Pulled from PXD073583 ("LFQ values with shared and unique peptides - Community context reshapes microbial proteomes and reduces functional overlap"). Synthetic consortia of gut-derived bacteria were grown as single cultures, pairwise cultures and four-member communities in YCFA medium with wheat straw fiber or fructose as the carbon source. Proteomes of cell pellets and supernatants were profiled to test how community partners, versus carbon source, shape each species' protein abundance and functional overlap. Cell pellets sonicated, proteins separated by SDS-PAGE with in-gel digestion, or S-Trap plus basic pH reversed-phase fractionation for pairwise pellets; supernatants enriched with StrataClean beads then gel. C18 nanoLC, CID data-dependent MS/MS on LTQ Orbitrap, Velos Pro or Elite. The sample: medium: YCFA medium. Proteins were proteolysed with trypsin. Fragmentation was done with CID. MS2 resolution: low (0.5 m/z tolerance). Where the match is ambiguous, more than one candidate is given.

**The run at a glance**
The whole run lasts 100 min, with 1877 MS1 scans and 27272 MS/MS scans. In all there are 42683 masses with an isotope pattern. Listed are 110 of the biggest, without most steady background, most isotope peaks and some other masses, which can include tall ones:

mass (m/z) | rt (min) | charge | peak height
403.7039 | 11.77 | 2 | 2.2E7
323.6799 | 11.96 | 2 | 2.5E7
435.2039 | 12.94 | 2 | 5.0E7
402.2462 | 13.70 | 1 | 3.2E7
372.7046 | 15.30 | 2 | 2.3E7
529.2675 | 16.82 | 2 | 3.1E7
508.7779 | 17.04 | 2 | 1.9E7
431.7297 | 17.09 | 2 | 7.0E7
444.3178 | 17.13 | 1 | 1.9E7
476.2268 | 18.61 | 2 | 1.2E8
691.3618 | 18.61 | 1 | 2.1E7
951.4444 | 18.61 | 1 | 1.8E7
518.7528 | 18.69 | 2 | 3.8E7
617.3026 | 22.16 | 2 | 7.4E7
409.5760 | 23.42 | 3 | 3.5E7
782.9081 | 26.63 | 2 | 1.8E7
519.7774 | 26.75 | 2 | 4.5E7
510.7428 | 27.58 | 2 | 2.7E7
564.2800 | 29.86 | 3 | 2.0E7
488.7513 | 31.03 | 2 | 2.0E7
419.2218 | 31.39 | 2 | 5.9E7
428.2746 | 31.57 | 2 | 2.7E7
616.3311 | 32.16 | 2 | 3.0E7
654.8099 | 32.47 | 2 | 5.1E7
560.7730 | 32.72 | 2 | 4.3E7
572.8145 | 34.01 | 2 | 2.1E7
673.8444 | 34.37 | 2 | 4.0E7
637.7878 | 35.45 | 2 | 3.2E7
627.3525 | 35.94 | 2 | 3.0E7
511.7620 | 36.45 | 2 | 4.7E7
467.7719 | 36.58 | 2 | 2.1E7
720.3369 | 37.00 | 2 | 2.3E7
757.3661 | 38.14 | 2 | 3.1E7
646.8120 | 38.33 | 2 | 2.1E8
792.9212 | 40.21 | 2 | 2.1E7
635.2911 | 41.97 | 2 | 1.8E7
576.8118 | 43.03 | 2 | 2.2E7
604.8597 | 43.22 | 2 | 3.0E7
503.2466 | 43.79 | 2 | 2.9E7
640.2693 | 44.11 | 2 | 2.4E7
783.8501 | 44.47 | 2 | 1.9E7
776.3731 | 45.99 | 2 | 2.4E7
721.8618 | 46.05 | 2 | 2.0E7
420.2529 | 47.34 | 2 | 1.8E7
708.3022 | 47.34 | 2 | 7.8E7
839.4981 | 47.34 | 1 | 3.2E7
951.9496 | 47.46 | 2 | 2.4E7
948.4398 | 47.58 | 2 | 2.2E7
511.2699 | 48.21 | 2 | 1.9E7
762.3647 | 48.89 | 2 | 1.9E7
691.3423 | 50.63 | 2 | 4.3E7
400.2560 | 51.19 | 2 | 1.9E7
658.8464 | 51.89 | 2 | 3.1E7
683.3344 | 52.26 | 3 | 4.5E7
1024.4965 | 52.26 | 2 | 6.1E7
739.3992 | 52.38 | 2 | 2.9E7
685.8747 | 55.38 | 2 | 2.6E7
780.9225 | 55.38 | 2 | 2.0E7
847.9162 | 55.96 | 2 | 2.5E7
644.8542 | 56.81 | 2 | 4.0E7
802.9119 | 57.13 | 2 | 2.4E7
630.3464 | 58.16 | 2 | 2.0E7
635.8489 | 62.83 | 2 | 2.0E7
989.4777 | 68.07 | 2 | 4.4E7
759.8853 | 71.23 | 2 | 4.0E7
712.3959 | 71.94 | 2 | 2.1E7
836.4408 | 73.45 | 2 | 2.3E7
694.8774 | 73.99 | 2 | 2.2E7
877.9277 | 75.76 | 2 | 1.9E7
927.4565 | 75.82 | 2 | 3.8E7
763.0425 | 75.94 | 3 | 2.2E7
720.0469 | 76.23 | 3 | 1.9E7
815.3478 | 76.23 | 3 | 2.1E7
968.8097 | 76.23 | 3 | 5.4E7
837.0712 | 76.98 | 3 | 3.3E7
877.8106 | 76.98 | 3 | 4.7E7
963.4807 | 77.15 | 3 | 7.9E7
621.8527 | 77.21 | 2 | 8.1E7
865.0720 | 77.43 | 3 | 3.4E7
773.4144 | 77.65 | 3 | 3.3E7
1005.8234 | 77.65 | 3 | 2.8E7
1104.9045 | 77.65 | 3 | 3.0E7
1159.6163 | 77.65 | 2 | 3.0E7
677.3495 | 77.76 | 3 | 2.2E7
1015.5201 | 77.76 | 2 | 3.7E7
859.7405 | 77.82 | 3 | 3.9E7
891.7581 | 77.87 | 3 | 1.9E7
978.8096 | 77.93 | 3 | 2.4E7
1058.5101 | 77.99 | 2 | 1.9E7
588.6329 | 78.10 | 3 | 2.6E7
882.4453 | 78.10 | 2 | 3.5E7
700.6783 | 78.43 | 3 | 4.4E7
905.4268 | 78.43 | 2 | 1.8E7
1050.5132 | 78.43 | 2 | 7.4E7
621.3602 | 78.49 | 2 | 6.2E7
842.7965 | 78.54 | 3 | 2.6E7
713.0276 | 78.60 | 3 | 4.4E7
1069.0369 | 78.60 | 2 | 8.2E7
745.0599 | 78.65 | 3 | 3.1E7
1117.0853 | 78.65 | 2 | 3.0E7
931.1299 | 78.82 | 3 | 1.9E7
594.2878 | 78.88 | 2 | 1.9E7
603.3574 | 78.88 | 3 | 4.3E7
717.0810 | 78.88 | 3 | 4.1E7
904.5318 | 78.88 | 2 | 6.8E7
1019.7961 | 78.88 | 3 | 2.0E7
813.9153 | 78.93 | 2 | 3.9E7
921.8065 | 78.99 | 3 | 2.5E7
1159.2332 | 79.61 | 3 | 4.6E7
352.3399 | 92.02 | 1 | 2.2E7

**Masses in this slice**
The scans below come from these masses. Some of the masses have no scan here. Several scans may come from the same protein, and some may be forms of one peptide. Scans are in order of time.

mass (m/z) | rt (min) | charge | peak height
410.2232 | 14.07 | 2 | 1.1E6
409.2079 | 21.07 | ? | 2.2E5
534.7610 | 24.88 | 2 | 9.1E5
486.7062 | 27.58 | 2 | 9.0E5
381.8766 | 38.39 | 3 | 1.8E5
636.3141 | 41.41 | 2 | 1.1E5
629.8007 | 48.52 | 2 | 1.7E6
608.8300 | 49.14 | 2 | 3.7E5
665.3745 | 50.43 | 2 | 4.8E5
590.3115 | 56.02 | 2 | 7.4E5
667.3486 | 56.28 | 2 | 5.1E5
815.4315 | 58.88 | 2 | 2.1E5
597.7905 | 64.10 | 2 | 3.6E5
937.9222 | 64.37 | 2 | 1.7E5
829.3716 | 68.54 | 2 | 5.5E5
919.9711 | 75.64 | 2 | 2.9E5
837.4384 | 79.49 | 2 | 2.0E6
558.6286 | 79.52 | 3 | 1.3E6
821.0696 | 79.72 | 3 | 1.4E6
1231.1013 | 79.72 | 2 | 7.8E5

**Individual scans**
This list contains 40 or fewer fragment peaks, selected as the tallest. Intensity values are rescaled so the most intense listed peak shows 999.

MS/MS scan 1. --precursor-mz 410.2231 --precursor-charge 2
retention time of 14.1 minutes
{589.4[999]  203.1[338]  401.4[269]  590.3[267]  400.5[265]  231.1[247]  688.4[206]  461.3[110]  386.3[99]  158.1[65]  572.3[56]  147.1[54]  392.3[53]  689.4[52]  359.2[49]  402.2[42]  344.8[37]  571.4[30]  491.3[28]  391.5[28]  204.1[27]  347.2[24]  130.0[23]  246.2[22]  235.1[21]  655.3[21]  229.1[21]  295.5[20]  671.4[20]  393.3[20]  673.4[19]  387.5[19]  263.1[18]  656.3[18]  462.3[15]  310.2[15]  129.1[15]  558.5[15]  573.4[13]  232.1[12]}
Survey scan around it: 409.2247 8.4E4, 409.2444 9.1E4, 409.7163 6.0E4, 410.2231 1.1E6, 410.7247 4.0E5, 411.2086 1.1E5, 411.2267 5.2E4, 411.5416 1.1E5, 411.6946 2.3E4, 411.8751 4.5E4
Assigned peaks: 147.1 -> y1 +K | 246.2 -> y2 +V | 347.2 -> y3 +T | 461.3 -> y4 +N | 589.4 -> y5 +Q | 688.4 -> y6 +V | 344.8 -> y6++ | 231.1 -> b2 +MV | 359.2 -> b3 +Q | 673.4 -> b6 +NTV | 130.0 -> y1-NH3 | 229.1 -> y2-NH3 | 571.4 -> y5-H2O | 572.3 -> y5-NH3 | 671.4 -> y6-NH3 | 655.3 -> b6-H2O | 203.1 -> a2 | 401.4 -> parent-H2O++ | 462.3 -> y4 isotope | 573.4 -> y5-NH3 isotope | 590.3 -> y5 isotope | 689.4 -> y6 isotope
Matches: {"MVQNTVK": 0.98}

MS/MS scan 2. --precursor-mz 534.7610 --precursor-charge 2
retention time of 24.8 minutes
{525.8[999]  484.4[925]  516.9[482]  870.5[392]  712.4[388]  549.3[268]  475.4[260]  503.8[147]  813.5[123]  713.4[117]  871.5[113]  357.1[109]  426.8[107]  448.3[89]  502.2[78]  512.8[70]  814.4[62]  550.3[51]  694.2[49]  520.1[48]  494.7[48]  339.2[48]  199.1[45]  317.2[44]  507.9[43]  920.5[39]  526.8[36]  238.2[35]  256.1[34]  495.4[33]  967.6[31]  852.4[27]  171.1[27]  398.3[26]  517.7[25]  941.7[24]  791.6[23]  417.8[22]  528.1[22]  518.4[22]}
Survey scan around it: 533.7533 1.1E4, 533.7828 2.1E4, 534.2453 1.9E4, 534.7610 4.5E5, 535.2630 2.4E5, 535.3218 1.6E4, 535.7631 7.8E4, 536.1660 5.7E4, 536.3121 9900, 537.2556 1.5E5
Assigned peaks: 317.2 -> y3 +AAR | 448.3 -> y4 +M | 549.3 -> y5 +T | 712.4 -> y6 +Y | 813.5 -> y7 +T | 870.5 -> y8 +G | 967.6 -> y9 +P | 484.4 -> y9++ | 199.1 -> b2 +TP | 256.1 -> b3 +G | 357.1 -> b4 +T | 520.1 -> b5 +Y | 852.4 -> y8-H2O | 426.8 -> y8-H2O++ | 475.4 -> y9-H2O++ | 238.2 -> b3-H2O | 339.2 -> b4-H2O | 502.2 -> b5-H2O | 171.1 -> a2 | 525.8 -> parent-H2O++ | 550.3 -> y5 isotope | 713.4 -> y6 isotope | 814.4 -> y7 isotope | 871.5 -> y8 isotope
Matches: {"TPGTYTMAAR": 0.99}

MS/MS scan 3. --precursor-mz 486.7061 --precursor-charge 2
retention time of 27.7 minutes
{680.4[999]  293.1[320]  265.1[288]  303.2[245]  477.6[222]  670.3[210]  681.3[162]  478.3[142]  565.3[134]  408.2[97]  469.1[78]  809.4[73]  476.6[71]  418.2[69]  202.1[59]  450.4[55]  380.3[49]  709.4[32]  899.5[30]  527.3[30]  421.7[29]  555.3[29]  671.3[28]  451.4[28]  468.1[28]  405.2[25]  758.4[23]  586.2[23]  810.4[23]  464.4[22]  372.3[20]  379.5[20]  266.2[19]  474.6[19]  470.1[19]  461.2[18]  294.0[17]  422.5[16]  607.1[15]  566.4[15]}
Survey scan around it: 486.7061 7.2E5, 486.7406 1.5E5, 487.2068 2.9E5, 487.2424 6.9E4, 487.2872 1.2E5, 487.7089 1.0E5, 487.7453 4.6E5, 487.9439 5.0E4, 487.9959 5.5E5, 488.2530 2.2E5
Assigned peaks: 303.2 -> y2 +QR | 418.2 -> y3 +D | 565.3 -> y4 +F | 680.4 -> y5 +D | 809.4 -> y6 +E | 405.2 -> y6++ | 293.1 -> b2 +YE | 408.2 -> b3 +D | 555.3 -> b4 +F | 670.3 -> b5 +D | 265.1 -> a2 | 380.3 -> a3 | 527.3 -> a4 | 477.6 -> parent-H2O++ | 566.4 -> y4 isotope | 671.3 -> b5 isotope | 681.3 -> y5 isotope | 810.4 -> y6 isotope
Matches: {"YEDFDQR": 0.99}

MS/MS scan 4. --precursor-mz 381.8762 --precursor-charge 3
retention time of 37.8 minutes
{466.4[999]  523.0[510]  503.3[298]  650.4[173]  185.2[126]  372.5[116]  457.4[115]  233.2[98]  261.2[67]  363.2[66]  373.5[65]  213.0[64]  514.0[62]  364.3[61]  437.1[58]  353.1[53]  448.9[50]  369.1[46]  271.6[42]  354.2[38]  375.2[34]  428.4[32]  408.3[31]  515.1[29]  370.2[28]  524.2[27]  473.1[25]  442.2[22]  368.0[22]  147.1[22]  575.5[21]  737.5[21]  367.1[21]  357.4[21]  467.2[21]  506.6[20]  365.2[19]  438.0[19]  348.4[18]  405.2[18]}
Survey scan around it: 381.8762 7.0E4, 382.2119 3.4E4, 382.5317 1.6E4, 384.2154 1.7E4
Assigned peaks: 147.1 -> y1 +K | 261.2 -> y3 +GG | 408.3 -> y4 +F | 737.5 -> y7 +LTD | 466.4 -> y9++ +GH | 523.0 -> y10++ +I | 213.0 -> b2 +VI | 442.2 -> b8++ | 457.4 -> y9-H2O++ | 185.2 -> a2
Matches: {"VIGHLTDFGGK": 0.99}

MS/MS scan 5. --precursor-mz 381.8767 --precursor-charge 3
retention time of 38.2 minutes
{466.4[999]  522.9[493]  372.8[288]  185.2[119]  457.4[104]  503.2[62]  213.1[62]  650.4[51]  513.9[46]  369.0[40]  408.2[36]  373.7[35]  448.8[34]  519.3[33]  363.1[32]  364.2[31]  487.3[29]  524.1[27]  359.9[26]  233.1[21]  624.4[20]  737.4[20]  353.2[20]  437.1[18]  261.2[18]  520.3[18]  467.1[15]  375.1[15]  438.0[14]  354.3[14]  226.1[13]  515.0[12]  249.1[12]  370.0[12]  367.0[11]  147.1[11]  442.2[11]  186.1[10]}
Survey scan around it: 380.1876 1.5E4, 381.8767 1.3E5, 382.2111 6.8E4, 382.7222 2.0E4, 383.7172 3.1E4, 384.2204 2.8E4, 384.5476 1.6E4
Same precursor as scan 4 and at about the same time. Recurring here: scan 4's b2, y4, y7, y9++ and y10++.
Assigned peaks: 408.2 -> y4 | 624.4 -> y6 +TD | 737.4 -> y7 +L | 466.4 -> y9++ +GH | 522.9 -> y10++ +I | 213.1 -> b2 +VI | 457.4 -> y9-H2O++ | 513.9 -> y10-H2O++ | 359.9 -> b7-H2O++ | 185.2 -> a2
Matches: {"VIGHLTDFGGK": 0.99}

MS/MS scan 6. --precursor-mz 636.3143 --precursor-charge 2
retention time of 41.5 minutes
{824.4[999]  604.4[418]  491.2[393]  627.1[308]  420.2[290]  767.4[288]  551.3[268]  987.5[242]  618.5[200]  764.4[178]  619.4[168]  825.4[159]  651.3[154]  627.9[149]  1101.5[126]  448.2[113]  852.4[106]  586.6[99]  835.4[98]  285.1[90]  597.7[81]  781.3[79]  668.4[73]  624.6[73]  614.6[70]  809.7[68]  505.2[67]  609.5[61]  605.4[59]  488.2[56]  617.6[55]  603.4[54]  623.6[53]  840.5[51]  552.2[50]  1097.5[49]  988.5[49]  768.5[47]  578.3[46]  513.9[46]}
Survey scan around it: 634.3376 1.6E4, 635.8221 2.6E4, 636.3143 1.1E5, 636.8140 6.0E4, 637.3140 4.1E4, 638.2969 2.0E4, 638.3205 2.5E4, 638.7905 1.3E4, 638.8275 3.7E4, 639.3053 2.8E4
Assigned peaks: 420.2 -> y3 +NMR | 491.2 -> y4 +A | 604.4 -> y5 +I | 767.4 -> y6 +Y | 824.4 -> y7 +G | 987.5 -> y8 +Y | 1101.5 -> y9 +N | 551.3 -> y9++ | 285.1 -> b3 +VAN | 448.2 -> b4 +Y | 505.2 -> b5 +G | 668.4 -> b6 +Y | 781.3 -> b7 +I | 852.4 -> b8 +A | 1097.5 -> b10 +NM | 488.2 -> b5-NH3 | 651.3 -> b6-NH3 | 764.4 -> b7-NH3 | 835.4 -> b8-NH3 | 627.1 -> parent-H2O++ | 605.4 -> y5 isotope | 768.5 -> y6 isotope | 825.4 -> y7 isotope | 988.5 -> y8 isotope
Matches: {"VANYGYIANMR": 0.99}

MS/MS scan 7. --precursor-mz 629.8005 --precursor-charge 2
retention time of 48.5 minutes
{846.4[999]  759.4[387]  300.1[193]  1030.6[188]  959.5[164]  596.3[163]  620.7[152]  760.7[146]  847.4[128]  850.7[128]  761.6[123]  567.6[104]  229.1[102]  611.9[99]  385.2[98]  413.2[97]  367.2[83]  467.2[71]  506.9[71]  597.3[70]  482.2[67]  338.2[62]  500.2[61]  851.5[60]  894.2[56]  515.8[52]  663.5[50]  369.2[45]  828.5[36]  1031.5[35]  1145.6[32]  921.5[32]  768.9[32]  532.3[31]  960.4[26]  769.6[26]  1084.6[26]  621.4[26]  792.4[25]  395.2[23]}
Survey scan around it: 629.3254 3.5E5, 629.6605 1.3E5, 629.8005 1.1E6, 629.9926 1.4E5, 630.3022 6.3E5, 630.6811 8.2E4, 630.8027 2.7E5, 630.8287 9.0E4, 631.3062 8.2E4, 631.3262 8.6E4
Assigned peaks: 338.2 -> y2 +YR | 467.2 -> y3 +E | 596.3 -> y4 +E | 759.4 -> y5 +Y | 846.4 -> y6 +S | 959.5 -> y7 +L | 1030.6 -> y8 +A | 515.8 -> y8++ | 1145.6 -> y9 +D | 229.1 -> b2 +LD | 300.1 -> b3 +A | 413.2 -> b4 +L | 500.2 -> b5 +S | 663.5 -> b6 +Y | 792.4 -> b7 +E | 921.5 -> b8 +E | 1084.6 -> b9 +Y | 828.5 -> y6-H2O | 506.9 -> y8-H2O++ | 395.2 -> b4-H2O | 482.2 -> b5-H2O | 385.2 -> a4 | 620.7 -> parent-H2O++ | 597.3 -> y4 isotope | 847.4 -> y6 isotope | 960.4 -> y7 isotope | 1031.5 -> y8 isotope
Matches: {"LDALSYEEYR": 0.99}

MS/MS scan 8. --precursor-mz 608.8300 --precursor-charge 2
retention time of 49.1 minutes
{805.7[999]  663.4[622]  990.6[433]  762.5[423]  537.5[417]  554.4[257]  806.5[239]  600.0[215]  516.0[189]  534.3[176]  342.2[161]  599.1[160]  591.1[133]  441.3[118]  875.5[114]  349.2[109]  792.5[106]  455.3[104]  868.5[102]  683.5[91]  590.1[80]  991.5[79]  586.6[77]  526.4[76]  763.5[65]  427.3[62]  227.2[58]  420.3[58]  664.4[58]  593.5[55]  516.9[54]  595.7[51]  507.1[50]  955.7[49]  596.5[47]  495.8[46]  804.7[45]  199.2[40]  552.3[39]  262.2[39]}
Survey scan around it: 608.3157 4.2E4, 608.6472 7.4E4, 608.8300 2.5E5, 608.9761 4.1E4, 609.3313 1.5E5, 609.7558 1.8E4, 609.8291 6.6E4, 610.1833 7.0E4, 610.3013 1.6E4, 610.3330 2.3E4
Assigned peaks: 262.2 -> y2 +SR | 349.2 -> y3 +S | 420.3 -> y4 +A | 534.3 -> y5 +N | 663.4 -> y6 +E | 762.5 -> y7 +V | 875.5 -> y8 +L | 990.6 -> y9 +D | 495.8 -> y9++ | 552.3 -> y10++ +L | 227.2 -> b2 +IL | 342.2 -> b3 +D | 455.3 -> b4 +L | 554.4 -> b5 +V | 683.5 -> b6 +E | 868.5 -> b8 +NA | 955.7 -> b9 +S | 199.2 -> a2 | 427.3 -> a4 | 526.4 -> a5 | 600.0 -> parent-H2O++ | 664.4 -> y6 isotope | 763.5 -> y7 isotope | 991.5 -> y9 isotope
Matches: {"ILDLVENASSR": 0.85, "ILDLVENASDK": 0.15}

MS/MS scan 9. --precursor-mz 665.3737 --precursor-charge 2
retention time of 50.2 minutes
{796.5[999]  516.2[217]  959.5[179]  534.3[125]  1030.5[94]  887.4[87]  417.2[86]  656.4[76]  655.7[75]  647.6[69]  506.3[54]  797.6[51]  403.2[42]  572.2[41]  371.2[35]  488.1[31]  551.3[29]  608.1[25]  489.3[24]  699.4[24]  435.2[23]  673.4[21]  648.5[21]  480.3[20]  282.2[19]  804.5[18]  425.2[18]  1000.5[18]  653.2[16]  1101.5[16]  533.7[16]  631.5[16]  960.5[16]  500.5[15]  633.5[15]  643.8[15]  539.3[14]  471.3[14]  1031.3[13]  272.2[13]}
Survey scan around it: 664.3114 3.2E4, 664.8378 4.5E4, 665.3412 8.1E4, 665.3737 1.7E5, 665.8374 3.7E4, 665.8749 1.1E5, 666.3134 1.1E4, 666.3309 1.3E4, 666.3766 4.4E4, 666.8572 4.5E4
Assigned peaks: 489.3 -> y4 | 699.4 -> y6 +PL | 796.5 -> y7 +P | 959.5 -> y8 +Y | 480.3 -> y8++ | 1030.5 -> y9 +A | 371.2 -> b4 | 534.3 -> b5 +Y | 282.2 -> b3-H2O | 516.2 -> b5-H2O | 272.2 -> a3 | 506.3 -> a5 | 656.4 -> parent-H2O++ | 797.6 -> y7 isotope | 960.5 -> y8 isotope | 1031.3 -> y9 isotope
Matches: {"VSIAYPPLENVK": 0.99}

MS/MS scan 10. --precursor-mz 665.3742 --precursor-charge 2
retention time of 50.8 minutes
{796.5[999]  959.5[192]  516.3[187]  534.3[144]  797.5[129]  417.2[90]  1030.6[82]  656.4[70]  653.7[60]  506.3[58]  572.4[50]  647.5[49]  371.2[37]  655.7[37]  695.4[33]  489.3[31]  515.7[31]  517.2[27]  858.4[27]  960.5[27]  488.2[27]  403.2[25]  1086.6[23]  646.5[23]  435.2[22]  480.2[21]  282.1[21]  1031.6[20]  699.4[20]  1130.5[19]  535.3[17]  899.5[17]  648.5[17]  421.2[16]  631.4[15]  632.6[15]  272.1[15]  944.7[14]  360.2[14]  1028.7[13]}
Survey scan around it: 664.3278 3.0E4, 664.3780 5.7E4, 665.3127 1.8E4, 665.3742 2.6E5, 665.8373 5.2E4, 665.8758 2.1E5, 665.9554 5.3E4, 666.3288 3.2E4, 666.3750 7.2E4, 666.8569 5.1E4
The same precursor as scan 9. The peaks in common include that scan's b4, b5, y4, y7, y8 and y9.
Assigned peaks: 489.3 -> y4 | 796.5 -> y7 +PPL | 959.5 -> y8 +Y | 1030.6 -> y9 +A | 572.4 -> y10++ +I | 371.2 -> b4 | 534.3 -> b5 +Y | 631.4 -> b6 +P | 282.1 -> b3-H2O | 516.3 -> b5-H2O | 506.3 -> a5 | 656.4 -> parent-H2O++ | 517.2 -> b5-H2O isotope | 535.3 -> b5 isotope | 797.5 -> y7 isotope | 960.5 -> y8 isotope | 1031.6 -> y9 isotope
Matches: {"VSIAYPPLENVK": 0.99}

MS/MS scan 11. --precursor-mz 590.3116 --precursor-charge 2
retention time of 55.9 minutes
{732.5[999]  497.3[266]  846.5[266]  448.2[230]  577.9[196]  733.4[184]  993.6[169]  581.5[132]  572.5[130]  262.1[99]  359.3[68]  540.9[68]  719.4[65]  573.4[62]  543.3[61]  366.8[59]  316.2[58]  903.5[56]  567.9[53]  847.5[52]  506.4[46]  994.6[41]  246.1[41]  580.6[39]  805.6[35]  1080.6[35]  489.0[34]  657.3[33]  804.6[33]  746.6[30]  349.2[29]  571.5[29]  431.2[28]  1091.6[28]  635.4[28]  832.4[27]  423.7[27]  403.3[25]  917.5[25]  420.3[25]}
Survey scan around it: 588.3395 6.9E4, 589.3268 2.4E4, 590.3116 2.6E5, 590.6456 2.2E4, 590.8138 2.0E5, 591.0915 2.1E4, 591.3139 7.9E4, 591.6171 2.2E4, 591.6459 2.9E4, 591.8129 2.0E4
Assigned peaks: 246.1 -> y2 +AR | 359.3 -> y3 +L | 506.4 -> y4 +F | 635.4 -> y5 +E | 732.5 -> y6 +P | 366.8 -> y6++ | 846.5 -> y7 +N | 993.6 -> y8 +F | 497.3 -> y8++ | 1080.6 -> y9 +S | 540.9 -> y9++ | 448.2 -> b4 | 316.2 -> b3-H2O | 431.2 -> b4-NH3 | 657.3 -> b6-NH3 | 917.5 -> b8-NH3 | 420.3 -> a4 | 581.5 -> parent-H2O++ | 733.4 -> y6 isotope | 847.5 -> y7 isotope | 994.6 -> y8 isotope
Matches: {"VSFNPEFLAR": 0.99}

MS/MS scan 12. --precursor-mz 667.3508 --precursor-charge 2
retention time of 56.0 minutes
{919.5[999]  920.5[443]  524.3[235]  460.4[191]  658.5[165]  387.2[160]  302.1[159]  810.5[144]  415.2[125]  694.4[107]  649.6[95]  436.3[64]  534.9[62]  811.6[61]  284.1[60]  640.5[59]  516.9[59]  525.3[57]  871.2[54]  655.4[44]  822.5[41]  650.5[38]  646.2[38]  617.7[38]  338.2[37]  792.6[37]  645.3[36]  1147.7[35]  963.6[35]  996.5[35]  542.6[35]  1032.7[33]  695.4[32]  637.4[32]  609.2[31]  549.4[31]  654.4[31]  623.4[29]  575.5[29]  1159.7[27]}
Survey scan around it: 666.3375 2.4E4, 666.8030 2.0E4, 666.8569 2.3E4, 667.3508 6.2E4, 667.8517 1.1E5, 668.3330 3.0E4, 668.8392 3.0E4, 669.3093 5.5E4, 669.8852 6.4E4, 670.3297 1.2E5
Assigned peaks: 338.2 -> y2 +YR | 524.3 -> y3 +W | 637.4 -> y4 +I | 694.4 -> y5 +G | 822.5 -> y6 +Q | 919.5 -> y7 +P | 460.4 -> y7++ | 1032.7 -> y8 +L | 516.9 -> y8++ | 1147.7 -> y9 +D | 302.1 -> b3 +VSD | 415.2 -> b4 +L | 640.5 -> b6 +PQ | 810.5 -> b8 +GI | 996.5 -> b9 +W | 1159.7 -> b10 +Y | 284.1 -> b3-H2O | 623.4 -> b6-NH3 | 792.6 -> b8-H2O | 387.2 -> a4 | 658.5 -> parent-H2O++ | 525.3 -> y3 isotope | 695.4 -> y5 isotope | 811.6 -> b8 isotope | 920.5 -> y7 isotope
Matches: {"VSDLPQGIWYR": 0.99}

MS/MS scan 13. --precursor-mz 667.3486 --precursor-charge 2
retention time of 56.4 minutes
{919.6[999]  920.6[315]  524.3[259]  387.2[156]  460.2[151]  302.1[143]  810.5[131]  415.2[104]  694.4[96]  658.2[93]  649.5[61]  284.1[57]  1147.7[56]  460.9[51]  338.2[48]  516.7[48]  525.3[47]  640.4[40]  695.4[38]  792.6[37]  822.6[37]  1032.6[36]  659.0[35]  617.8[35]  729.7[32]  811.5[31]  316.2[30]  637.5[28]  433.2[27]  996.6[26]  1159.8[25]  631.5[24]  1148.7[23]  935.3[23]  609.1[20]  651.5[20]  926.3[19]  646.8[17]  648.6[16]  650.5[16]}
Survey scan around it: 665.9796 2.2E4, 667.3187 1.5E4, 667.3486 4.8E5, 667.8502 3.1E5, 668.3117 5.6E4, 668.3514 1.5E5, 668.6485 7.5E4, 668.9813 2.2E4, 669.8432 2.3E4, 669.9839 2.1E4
Same precursor as scan 12 and at about the same time. The peaks in common include scan 12's y3, y4, y5, y6, y7, y7++, y8 and y9.
Assigned peaks: 338.2 -> y2 +YR | 524.3 -> y3 +W | 637.5 -> y4 +I | 694.4 -> y5 +G | 822.6 -> y6 +Q | 919.6 -> y7 +P | 460.2 -> y7++ | 1032.6 -> y8 +L | 1147.7 -> y9 +D | 617.8 -> y10++ +S | 302.1 -> b3 +VSD | 415.2 -> b4 +L | 640.4 -> b6 +PQ | 810.5 -> b8 +GI | 996.6 -> b9 +W | 1159.8 -> b10 +Y | 284.1 -> b3-H2O | 792.6 -> b8-H2O | 387.2 -> a4 | 658.2 -> parent-H2O++ | 525.3 -> y3 isotope | 695.4 -> y5 isotope | 811.5 -> b8 isotope | 920.6 -> y7 isotope | 1148.7 -> y9 isotope
Matches: {"VSDLPQGIWYR": 0.99}

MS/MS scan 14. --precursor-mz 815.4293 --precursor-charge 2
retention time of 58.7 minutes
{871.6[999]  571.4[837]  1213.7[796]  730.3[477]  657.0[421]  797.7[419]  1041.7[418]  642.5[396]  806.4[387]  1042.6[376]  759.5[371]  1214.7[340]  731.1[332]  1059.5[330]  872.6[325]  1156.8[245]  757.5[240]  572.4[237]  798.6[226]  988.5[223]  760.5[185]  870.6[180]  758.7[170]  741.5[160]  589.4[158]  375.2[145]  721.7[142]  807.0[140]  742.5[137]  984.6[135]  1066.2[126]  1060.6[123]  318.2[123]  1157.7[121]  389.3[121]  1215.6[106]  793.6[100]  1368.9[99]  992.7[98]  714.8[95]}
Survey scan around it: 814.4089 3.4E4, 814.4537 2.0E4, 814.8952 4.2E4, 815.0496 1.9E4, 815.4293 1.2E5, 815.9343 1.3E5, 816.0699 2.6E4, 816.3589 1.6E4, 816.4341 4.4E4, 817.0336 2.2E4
Assigned peaks: 375.2 -> y3 +LSR | 571.4 -> y5 +PV | 642.5 -> y6 +A | 757.5 -> y7 +D | 871.6 -> y8 +N | 984.6 -> y9 +I | 1041.7 -> y10 +G | 1156.8 -> y11 +D | 1213.7 -> y12 +G | 657.0 -> y13++ +V | 730.3 -> y14++ +F | 318.2 -> b3 +VAF | 589.4 -> b6 +VGD | 759.5 -> b8 +GI | 988.5 -> b10 +ND | 1059.5 -> b11 +A | 1368.9 -> b14 +PVL | 721.7 -> y14-H2O++ | 741.5 -> b8-H2O | 389.3 -> a4 | 806.4 -> parent-H2O++ | 572.4 -> y5 isotope | 760.5 -> b8 isotope | 872.6 -> y8 isotope | 1060.6 -> b11 isotope | 1157.7 -> y11 isotope | 1214.7 -> y12 isotope
Matches: {"VAFVGDGINDAPVLSR": 0.99}

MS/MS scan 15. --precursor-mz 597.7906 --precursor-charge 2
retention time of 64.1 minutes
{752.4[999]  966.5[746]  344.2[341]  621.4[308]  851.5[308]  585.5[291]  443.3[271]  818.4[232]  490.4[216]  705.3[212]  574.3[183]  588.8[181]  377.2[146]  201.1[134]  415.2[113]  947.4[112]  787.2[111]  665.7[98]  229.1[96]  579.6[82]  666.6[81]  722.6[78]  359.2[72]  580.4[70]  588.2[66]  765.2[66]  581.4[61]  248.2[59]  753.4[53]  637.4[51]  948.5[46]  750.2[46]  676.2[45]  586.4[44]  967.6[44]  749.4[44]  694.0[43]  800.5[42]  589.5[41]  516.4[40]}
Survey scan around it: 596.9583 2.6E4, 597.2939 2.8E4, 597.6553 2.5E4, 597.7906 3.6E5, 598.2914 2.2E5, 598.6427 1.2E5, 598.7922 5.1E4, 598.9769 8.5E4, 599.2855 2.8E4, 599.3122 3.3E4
Assigned peaks: 248.2 -> y2 +TK | 377.2 -> y3 +E | 490.4 -> y4 +I | 621.4 -> y5 +M | 752.4 -> y6 +M | 851.5 -> y7 +V | 966.5 -> y8 +D | 229.1 -> b2 +DL | 344.2 -> b3 +D | 443.3 -> b4 +V | 574.3 -> b5 +M | 705.3 -> b6 +M | 818.4 -> b7 +I | 947.4 -> b8 +E | 359.2 -> y3-H2O | 800.5 -> b7-H2O | 201.1 -> a2 | 415.2 -> a4 | 588.8 -> parent-H2O++ | 753.4 -> y6 isotope | 967.6 -> y8 isotope
Matches: {"DLDVMMIETK": 0.99}

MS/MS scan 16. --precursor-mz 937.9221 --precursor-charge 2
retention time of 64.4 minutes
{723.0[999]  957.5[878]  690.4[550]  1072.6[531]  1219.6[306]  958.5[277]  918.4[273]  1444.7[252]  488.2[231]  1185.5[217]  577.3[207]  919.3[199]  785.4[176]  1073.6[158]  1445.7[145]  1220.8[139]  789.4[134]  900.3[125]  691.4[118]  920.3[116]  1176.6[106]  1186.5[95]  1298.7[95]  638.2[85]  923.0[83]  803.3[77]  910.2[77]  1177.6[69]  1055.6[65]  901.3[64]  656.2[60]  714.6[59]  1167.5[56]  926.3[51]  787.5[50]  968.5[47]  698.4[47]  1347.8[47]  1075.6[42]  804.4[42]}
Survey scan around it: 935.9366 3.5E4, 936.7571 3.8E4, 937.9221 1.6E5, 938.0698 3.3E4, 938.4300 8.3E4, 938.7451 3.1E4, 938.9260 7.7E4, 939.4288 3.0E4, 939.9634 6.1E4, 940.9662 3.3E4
Assigned peaks: 577.3 -> y5 | 690.4 -> y6 +L | 789.4 -> y7 +V | 957.5 -> y9 +PA | 1072.6 -> y10 +D | 1219.6 -> y11 +F | 1347.8 -> y12 +Q | 1444.7 -> y13 +P | 723.0 -> y13++ | 787.5 -> y14++ +E | 656.2 -> b6 | 803.3 -> b7 +F | 918.4 -> b8 +D | 1185.5 -> b11 +PAV | 1298.7 -> b12 +L | 1055.6 -> y10-NH3 | 638.2 -> b6-H2O | 785.4 -> b7-H2O | 900.3 -> b8-H2O | 1167.5 -> b11-H2O | 691.4 -> y6 isotope | 804.4 -> b7 isotope | 919.3 -> b8 isotope | 958.5 -> y9 isotope | 1073.6 -> y10 isotope | 1186.5 -> b11 isotope | 1220.8 -> y11 isotope | 1445.7 -> y13 isotope
Matches: {"EGDEPQFDPAVLTEGDR": 0.99}

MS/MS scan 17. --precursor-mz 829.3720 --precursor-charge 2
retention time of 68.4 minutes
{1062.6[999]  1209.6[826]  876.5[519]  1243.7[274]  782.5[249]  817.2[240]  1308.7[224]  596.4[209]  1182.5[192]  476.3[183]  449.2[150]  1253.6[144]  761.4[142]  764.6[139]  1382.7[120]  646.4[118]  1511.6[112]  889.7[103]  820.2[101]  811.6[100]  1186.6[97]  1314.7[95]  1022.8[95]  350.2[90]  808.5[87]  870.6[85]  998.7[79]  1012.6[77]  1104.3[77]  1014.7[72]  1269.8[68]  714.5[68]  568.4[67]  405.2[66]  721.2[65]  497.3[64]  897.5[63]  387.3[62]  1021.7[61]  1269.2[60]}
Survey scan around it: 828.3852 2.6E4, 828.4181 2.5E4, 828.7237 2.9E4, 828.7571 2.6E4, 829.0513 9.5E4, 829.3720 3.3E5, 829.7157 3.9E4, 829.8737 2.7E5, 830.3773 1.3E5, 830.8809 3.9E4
Assigned peaks: 405.2 -> y3 +EEK | 476.3 -> y4 +A | 646.4 -> y6 +GI | 761.4 -> y7 +D | 876.5 -> y8 +D | 1062.6 -> y9 +W | 1209.6 -> y10 +F | 1308.7 -> y11 +V | 350.2 -> b3 +GYE | 449.2 -> b4 +V | 596.4 -> b5 +F | 782.5 -> b6 +W | 897.5 -> b7 +D | 1012.6 -> b8 +D | 1182.5 -> b10 +GI | 1253.6 -> b11 +A | 1382.7 -> b12 +E | 1511.6 -> b13 +E | 387.3 -> y3-H2O | 568.4 -> a5 | 820.2 -> parent-H2O++
Matches: {"GYEVFWDDGIAEEK": 0.99}

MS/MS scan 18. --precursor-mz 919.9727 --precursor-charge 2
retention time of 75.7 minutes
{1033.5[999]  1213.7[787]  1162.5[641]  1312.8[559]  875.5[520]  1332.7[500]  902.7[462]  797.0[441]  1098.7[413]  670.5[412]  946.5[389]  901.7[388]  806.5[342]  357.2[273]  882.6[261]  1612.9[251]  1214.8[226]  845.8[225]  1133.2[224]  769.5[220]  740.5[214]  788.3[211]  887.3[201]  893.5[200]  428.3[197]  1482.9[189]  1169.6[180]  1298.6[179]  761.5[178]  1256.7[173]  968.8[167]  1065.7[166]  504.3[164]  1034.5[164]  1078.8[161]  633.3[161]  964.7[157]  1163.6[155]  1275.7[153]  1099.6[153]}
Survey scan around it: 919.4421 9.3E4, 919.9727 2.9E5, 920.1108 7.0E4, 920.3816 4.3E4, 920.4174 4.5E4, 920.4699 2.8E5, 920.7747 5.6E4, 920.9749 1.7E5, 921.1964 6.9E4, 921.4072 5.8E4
Assigned peaks: 504.3 -> y4 | 633.3 -> y5 +E | 761.5 -> y6 +Q | 875.5 -> y7 +N | 946.5 -> y8 +A | 1033.5 -> y9 +S | 1162.5 -> y10 +E | 1275.7 -> y11 +L | 1332.7 -> y12 +G | 740.5 -> y13++ +F | 797.0 -> y14++ +L | 806.5 -> b7 | 893.5 -> b8 +S | 964.7 -> b9 +A | 1034.5 -> y9 isotope | 1163.6 -> y10 isotope
Matches: {"FVLFGLESANQETLDR": 0.90}

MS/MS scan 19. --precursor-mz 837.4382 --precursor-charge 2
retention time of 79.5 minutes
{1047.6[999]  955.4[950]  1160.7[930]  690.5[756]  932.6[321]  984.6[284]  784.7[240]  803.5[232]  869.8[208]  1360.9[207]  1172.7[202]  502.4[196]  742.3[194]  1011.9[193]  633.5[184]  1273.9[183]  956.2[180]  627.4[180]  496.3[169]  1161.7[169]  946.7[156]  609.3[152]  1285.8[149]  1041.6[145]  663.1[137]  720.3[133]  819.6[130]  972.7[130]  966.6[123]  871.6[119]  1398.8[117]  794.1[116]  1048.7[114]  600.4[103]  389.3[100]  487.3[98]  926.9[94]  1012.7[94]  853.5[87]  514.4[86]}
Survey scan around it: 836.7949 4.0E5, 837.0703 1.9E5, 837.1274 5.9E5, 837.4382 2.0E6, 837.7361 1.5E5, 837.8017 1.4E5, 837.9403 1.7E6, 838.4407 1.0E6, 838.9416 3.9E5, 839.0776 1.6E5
Assigned peaks: 389.3 -> y3 +IEK | 502.4 -> y4 +L | 633.5 -> y5 +M | 690.5 -> y6 +G | 803.5 -> y7 +I | 932.6 -> y8 +E | 1047.6 -> y9 +D | 1160.7 -> y10 +L | 1273.9 -> y11 +L | 1360.9 -> y12 +S | 794.1 -> y14++ +PE | 514.4 -> b5 | 627.4 -> b6 +L | 742.3 -> b7 +D | 871.6 -> b8 +E | 984.6 -> b9 +I | 1041.6 -> b10 +G | 1172.7 -> b11 +M | 1285.8 -> b12 +L | 1398.8 -> b13 +I | 496.3 -> b5-H2O | 609.3 -> b6-H2O | 853.5 -> b8-H2O | 966.6 -> b9-H2O | 1048.7 -> y9 isotope | 1161.7 -> y10 isotope
Matches: {"SPESLLDEIGMLIEK": 0.99}

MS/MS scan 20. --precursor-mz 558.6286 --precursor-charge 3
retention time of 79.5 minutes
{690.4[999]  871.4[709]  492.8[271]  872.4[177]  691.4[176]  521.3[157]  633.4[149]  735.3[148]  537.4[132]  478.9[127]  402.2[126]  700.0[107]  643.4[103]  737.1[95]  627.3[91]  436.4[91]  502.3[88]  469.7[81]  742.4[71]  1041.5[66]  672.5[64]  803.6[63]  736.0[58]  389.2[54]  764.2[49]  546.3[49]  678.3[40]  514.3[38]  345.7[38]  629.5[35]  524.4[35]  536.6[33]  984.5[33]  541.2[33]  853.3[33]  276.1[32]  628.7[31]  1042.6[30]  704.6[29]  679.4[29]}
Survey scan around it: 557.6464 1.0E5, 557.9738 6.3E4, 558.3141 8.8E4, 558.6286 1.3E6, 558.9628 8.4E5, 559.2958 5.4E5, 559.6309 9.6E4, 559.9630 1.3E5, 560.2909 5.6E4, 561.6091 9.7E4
The same neutral mass as scan 19, at another charge and at about the same time. Shared peaks include scan 19's b8, b9, b10, y3, y4, y5, y6 and y7.
Assigned peaks: 276.1 -> y2 +EK | 389.2 -> y3 +I | 502.3 -> y4 +L | 633.4 -> y5 +M | 690.4 -> y6 +G | 345.7 -> y6++ | 803.6 -> y7 +I | 402.2 -> y7++ | 524.4 -> y9++ +DE | 514.3 -> b5 | 627.3 -> b6 +L | 742.4 -> b7 +D | 871.4 -> b8 +E | 436.4 -> b8++ | 984.5 -> b9 +I | 492.8 -> b9++ | 1041.5 -> b10 +G | 521.3 -> b10++ | 643.4 -> b12++ +ML | 700.0 -> b13++ +I | 853.3 -> b8-H2O | 691.4 -> y6 isotope | 872.4 -> b8 isotope | 1042.6 -> b10 isotope
Matches: {"SPESLLDEIGMLIEK": 0.99}

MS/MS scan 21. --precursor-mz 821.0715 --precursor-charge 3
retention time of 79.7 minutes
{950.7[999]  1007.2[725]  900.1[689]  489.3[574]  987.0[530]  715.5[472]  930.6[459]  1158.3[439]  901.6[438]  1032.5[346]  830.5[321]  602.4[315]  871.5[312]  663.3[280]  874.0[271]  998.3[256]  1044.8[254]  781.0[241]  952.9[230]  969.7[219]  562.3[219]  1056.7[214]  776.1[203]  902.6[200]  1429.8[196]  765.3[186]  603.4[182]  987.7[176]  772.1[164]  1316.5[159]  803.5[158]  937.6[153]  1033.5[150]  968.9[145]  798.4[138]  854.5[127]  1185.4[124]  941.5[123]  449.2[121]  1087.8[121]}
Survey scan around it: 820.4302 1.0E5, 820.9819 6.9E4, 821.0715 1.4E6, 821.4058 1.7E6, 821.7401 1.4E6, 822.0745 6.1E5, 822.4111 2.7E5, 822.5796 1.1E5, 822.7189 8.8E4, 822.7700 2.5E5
Assigned peaks: 489.3 -> y4 | 602.4 -> y5 +L | 830.5 -> y7 +DL | 901.6 -> y8 +A | 1032.5 -> y9 +M | 871.5 -> y15++ | 900.1 -> y16++ +G | 950.7 -> y17++ +T | 1007.2 -> y18++ +L | 1056.7 -> y19++ +V | 449.2 -> b4 | 562.3 -> b5 +L | 663.3 -> b6 +T | 1316.5 -> b12 | 1429.8 -> b13 +L | 781.0 -> b14++ +M | 874.0 -> b16++ +AD | 930.6 -> b17++ +L | 987.0 -> b18++ +L | 1044.8 -> b19++ +D | 1158.3 -> b21++ +NL | 941.5 -> y17-H2O++ | 772.1 -> b14-H2O++ | 715.5 -> y6 or b13++ | 902.6 -> y8 isotope | 1033.5 -> y9 isotope
Matches: {"ADYVLTGGNYDFLMADLLDNLK": 0.99}

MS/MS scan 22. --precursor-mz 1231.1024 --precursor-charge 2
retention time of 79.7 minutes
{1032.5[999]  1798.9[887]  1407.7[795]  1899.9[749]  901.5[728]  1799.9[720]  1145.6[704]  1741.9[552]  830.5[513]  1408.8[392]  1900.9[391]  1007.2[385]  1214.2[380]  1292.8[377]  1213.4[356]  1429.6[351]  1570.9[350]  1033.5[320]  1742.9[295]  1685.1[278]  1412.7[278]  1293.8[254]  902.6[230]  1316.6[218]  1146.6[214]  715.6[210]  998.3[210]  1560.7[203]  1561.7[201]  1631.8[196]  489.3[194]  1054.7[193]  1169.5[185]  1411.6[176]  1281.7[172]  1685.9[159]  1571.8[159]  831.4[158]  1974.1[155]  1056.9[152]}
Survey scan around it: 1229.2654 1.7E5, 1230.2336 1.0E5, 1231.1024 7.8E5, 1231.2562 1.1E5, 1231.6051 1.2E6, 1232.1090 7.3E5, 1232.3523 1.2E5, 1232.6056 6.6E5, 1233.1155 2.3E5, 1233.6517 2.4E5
The same neutral mass as scan 21, in a different charge state and at about the same time. Shared peaks include that scan's b12, b13, y4, y7, y8, y9, y18++ and y19++.
Assigned peaks: 489.3 -> y4 | 715.6 -> y6 +LL | 830.5 -> y7 +D | 901.5 -> y8 +A | 1032.5 -> y9 +M | 1145.6 -> y10 +L | 1292.8 -> y11 +F | 1407.7 -> y12 +D | 1570.9 -> y13 +Y | 1741.9 -> y15 +GN | 1798.9 -> y16 +G | 1899.9 -> y17 +T | 1007.2 -> y18++ +L | 1056.9 -> y19++ +V | 1054.7 -> b10 | 1169.5 -> b11 +D | 1316.6 -> b12 +F | 1429.6 -> b13 +L | 1560.7 -> b14 +M | 1631.8 -> b15 +A | 998.3 -> y18-H2O++ | 1411.6 -> b13-H2O | 1412.7 -> b13-NH3 | 831.4 -> y7 isotope | 902.6 -> y8 isotope | 1033.5 -> y9 isotope | 1146.6 -> y10 isotope | 1293.8 -> y11 isotope | 1408.8 -> y12 isotope | 1561.7 -> b14 isotope | 1571.8 -> y13 isotope | 1742.9 -> y15 isotope | 1799.9 -> y16 isotope | 1900.9 -> y17 isotope
Matches: {"ADYVLTGGNYDFLMADLLDNLK": 0.99}

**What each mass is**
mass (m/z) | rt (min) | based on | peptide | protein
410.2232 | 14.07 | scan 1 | MVQNTVK | Radical SAM superfamily enzyme YgiQ, UPF0313 family (A0A1M5XTU6)
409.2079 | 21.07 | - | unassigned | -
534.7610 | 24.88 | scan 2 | TPGTYTMAAR | Radical SAM superfamily enzyme YgiQ, UPF0313 family (A0A1M5XTU6)
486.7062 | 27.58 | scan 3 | YEDFDQR | Radical SAM superfamily enzyme YgiQ, UPF0313 family (A0A1M5XTU6)
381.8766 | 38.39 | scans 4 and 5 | VIGHLTDFGGK | Radical SAM superfamily enzyme YgiQ, UPF0313 family (A0A1M5XTU6)
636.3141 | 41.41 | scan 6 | VANYGYIANMR | Glycosyl hydrolases family 43 (A0A1M6EC94)
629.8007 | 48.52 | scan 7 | LDALSYEEYR | Radical SAM superfamily enzyme YgiQ, UPF0313 family (A0A1M5XTU6)
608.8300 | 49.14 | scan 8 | ILDLVENASSR | Cd(2+)-exporting ATPase (A0A1M6BFR0)
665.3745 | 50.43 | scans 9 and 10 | VSIAYPPLENVK | Radical SAM superfamily enzyme YgiQ, UPF0313 family (A0A1M5XTU6)
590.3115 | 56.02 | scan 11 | VSFNPEFLAR | Radical SAM superfamily enzyme YgiQ, UPF0313 family (A0A1M5XTU6)
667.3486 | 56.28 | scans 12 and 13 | VSDLPQGIWYR | Radical SAM superfamily enzyme YgiQ, UPF0313 family (A0A1M5XTU6)
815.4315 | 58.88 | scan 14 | VAFVGDGINDAPVLSR | Cd(2+)-exporting ATPase (A0A1M6BFR0)
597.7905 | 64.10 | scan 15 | DLDVMMIETK | Radical SAM superfamily enzyme YgiQ, UPF0313 family (A0A1M5XTU6)
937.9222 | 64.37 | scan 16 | EGDEPQFDPAVLTEGDR | Glycosyl hydrolases family 43 (A0A1M6EC94)
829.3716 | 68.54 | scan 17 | GYEVFWDDGIAEEK | Radical SAM superfamily enzyme YgiQ, UPF0313 family (A0A1M5XTU6)
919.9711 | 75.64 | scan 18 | FVLFGLESANQETLDR | Radical SAM superfamily enzyme YgiQ, UPF0313 family (A0A1M5XTU6)
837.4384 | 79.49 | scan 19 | SPESLLDEIGMLIEK | Radical SAM superfamily enzyme YgiQ, UPF0313 family (A0A1M5XTU6)
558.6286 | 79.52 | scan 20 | SPESLLDEIGMLIEK | Radical SAM superfamily enzyme YgiQ, UPF0313 family (A0A1M5XTU6)
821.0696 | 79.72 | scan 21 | ADYVLTGGNYDFLMADLLDNLK | Radical SAM superfamily enzyme YgiQ, UPF0313 family (A0A1M5XTU6)
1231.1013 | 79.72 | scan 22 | ADYVLTGGNYDFLMADLLDNLK | Radical SAM superfamily enzyme YgiQ, UPF0313 family (A0A1M5XTU6)

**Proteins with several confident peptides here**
- Scans 1, 2, 3, 4, 5, 7, 9, 10, 11, 12, 13, 15, 17, 18, 19, 20, 21 and 22: 13 peptides of Radical SAM superfamily enzyme YgiQ, UPF0313 family (SAMN02745229_01317, A0A1M5XTU6, Butyrivibrio fibrisolvens). These scans cover residues 3-14, 50-63, 76-85, 128-149, 157-167, 218-227, 250-264, 307-316, 325-340, 379-385, 427-433, 456-465 and 486-496 of its 499 residues.
- Scans 6 and 16: 2 peptides of Glycosyl hydrolases family 43 (SAMN02745229_03705, A0A1M6EC94, Butyrivibrio fibrisolvens). These scans cover residues 139-155 and 399-409 of its 497 residues.
- Scans 8 and 14: 2 peptides of Cd(2+)-exporting ATPase (SAMN02745229_03157, A0A1M6BFR0, Butyrivibrio fibrisolvens). These scans cover residues 215-225 and 516-531 of its 628 residues.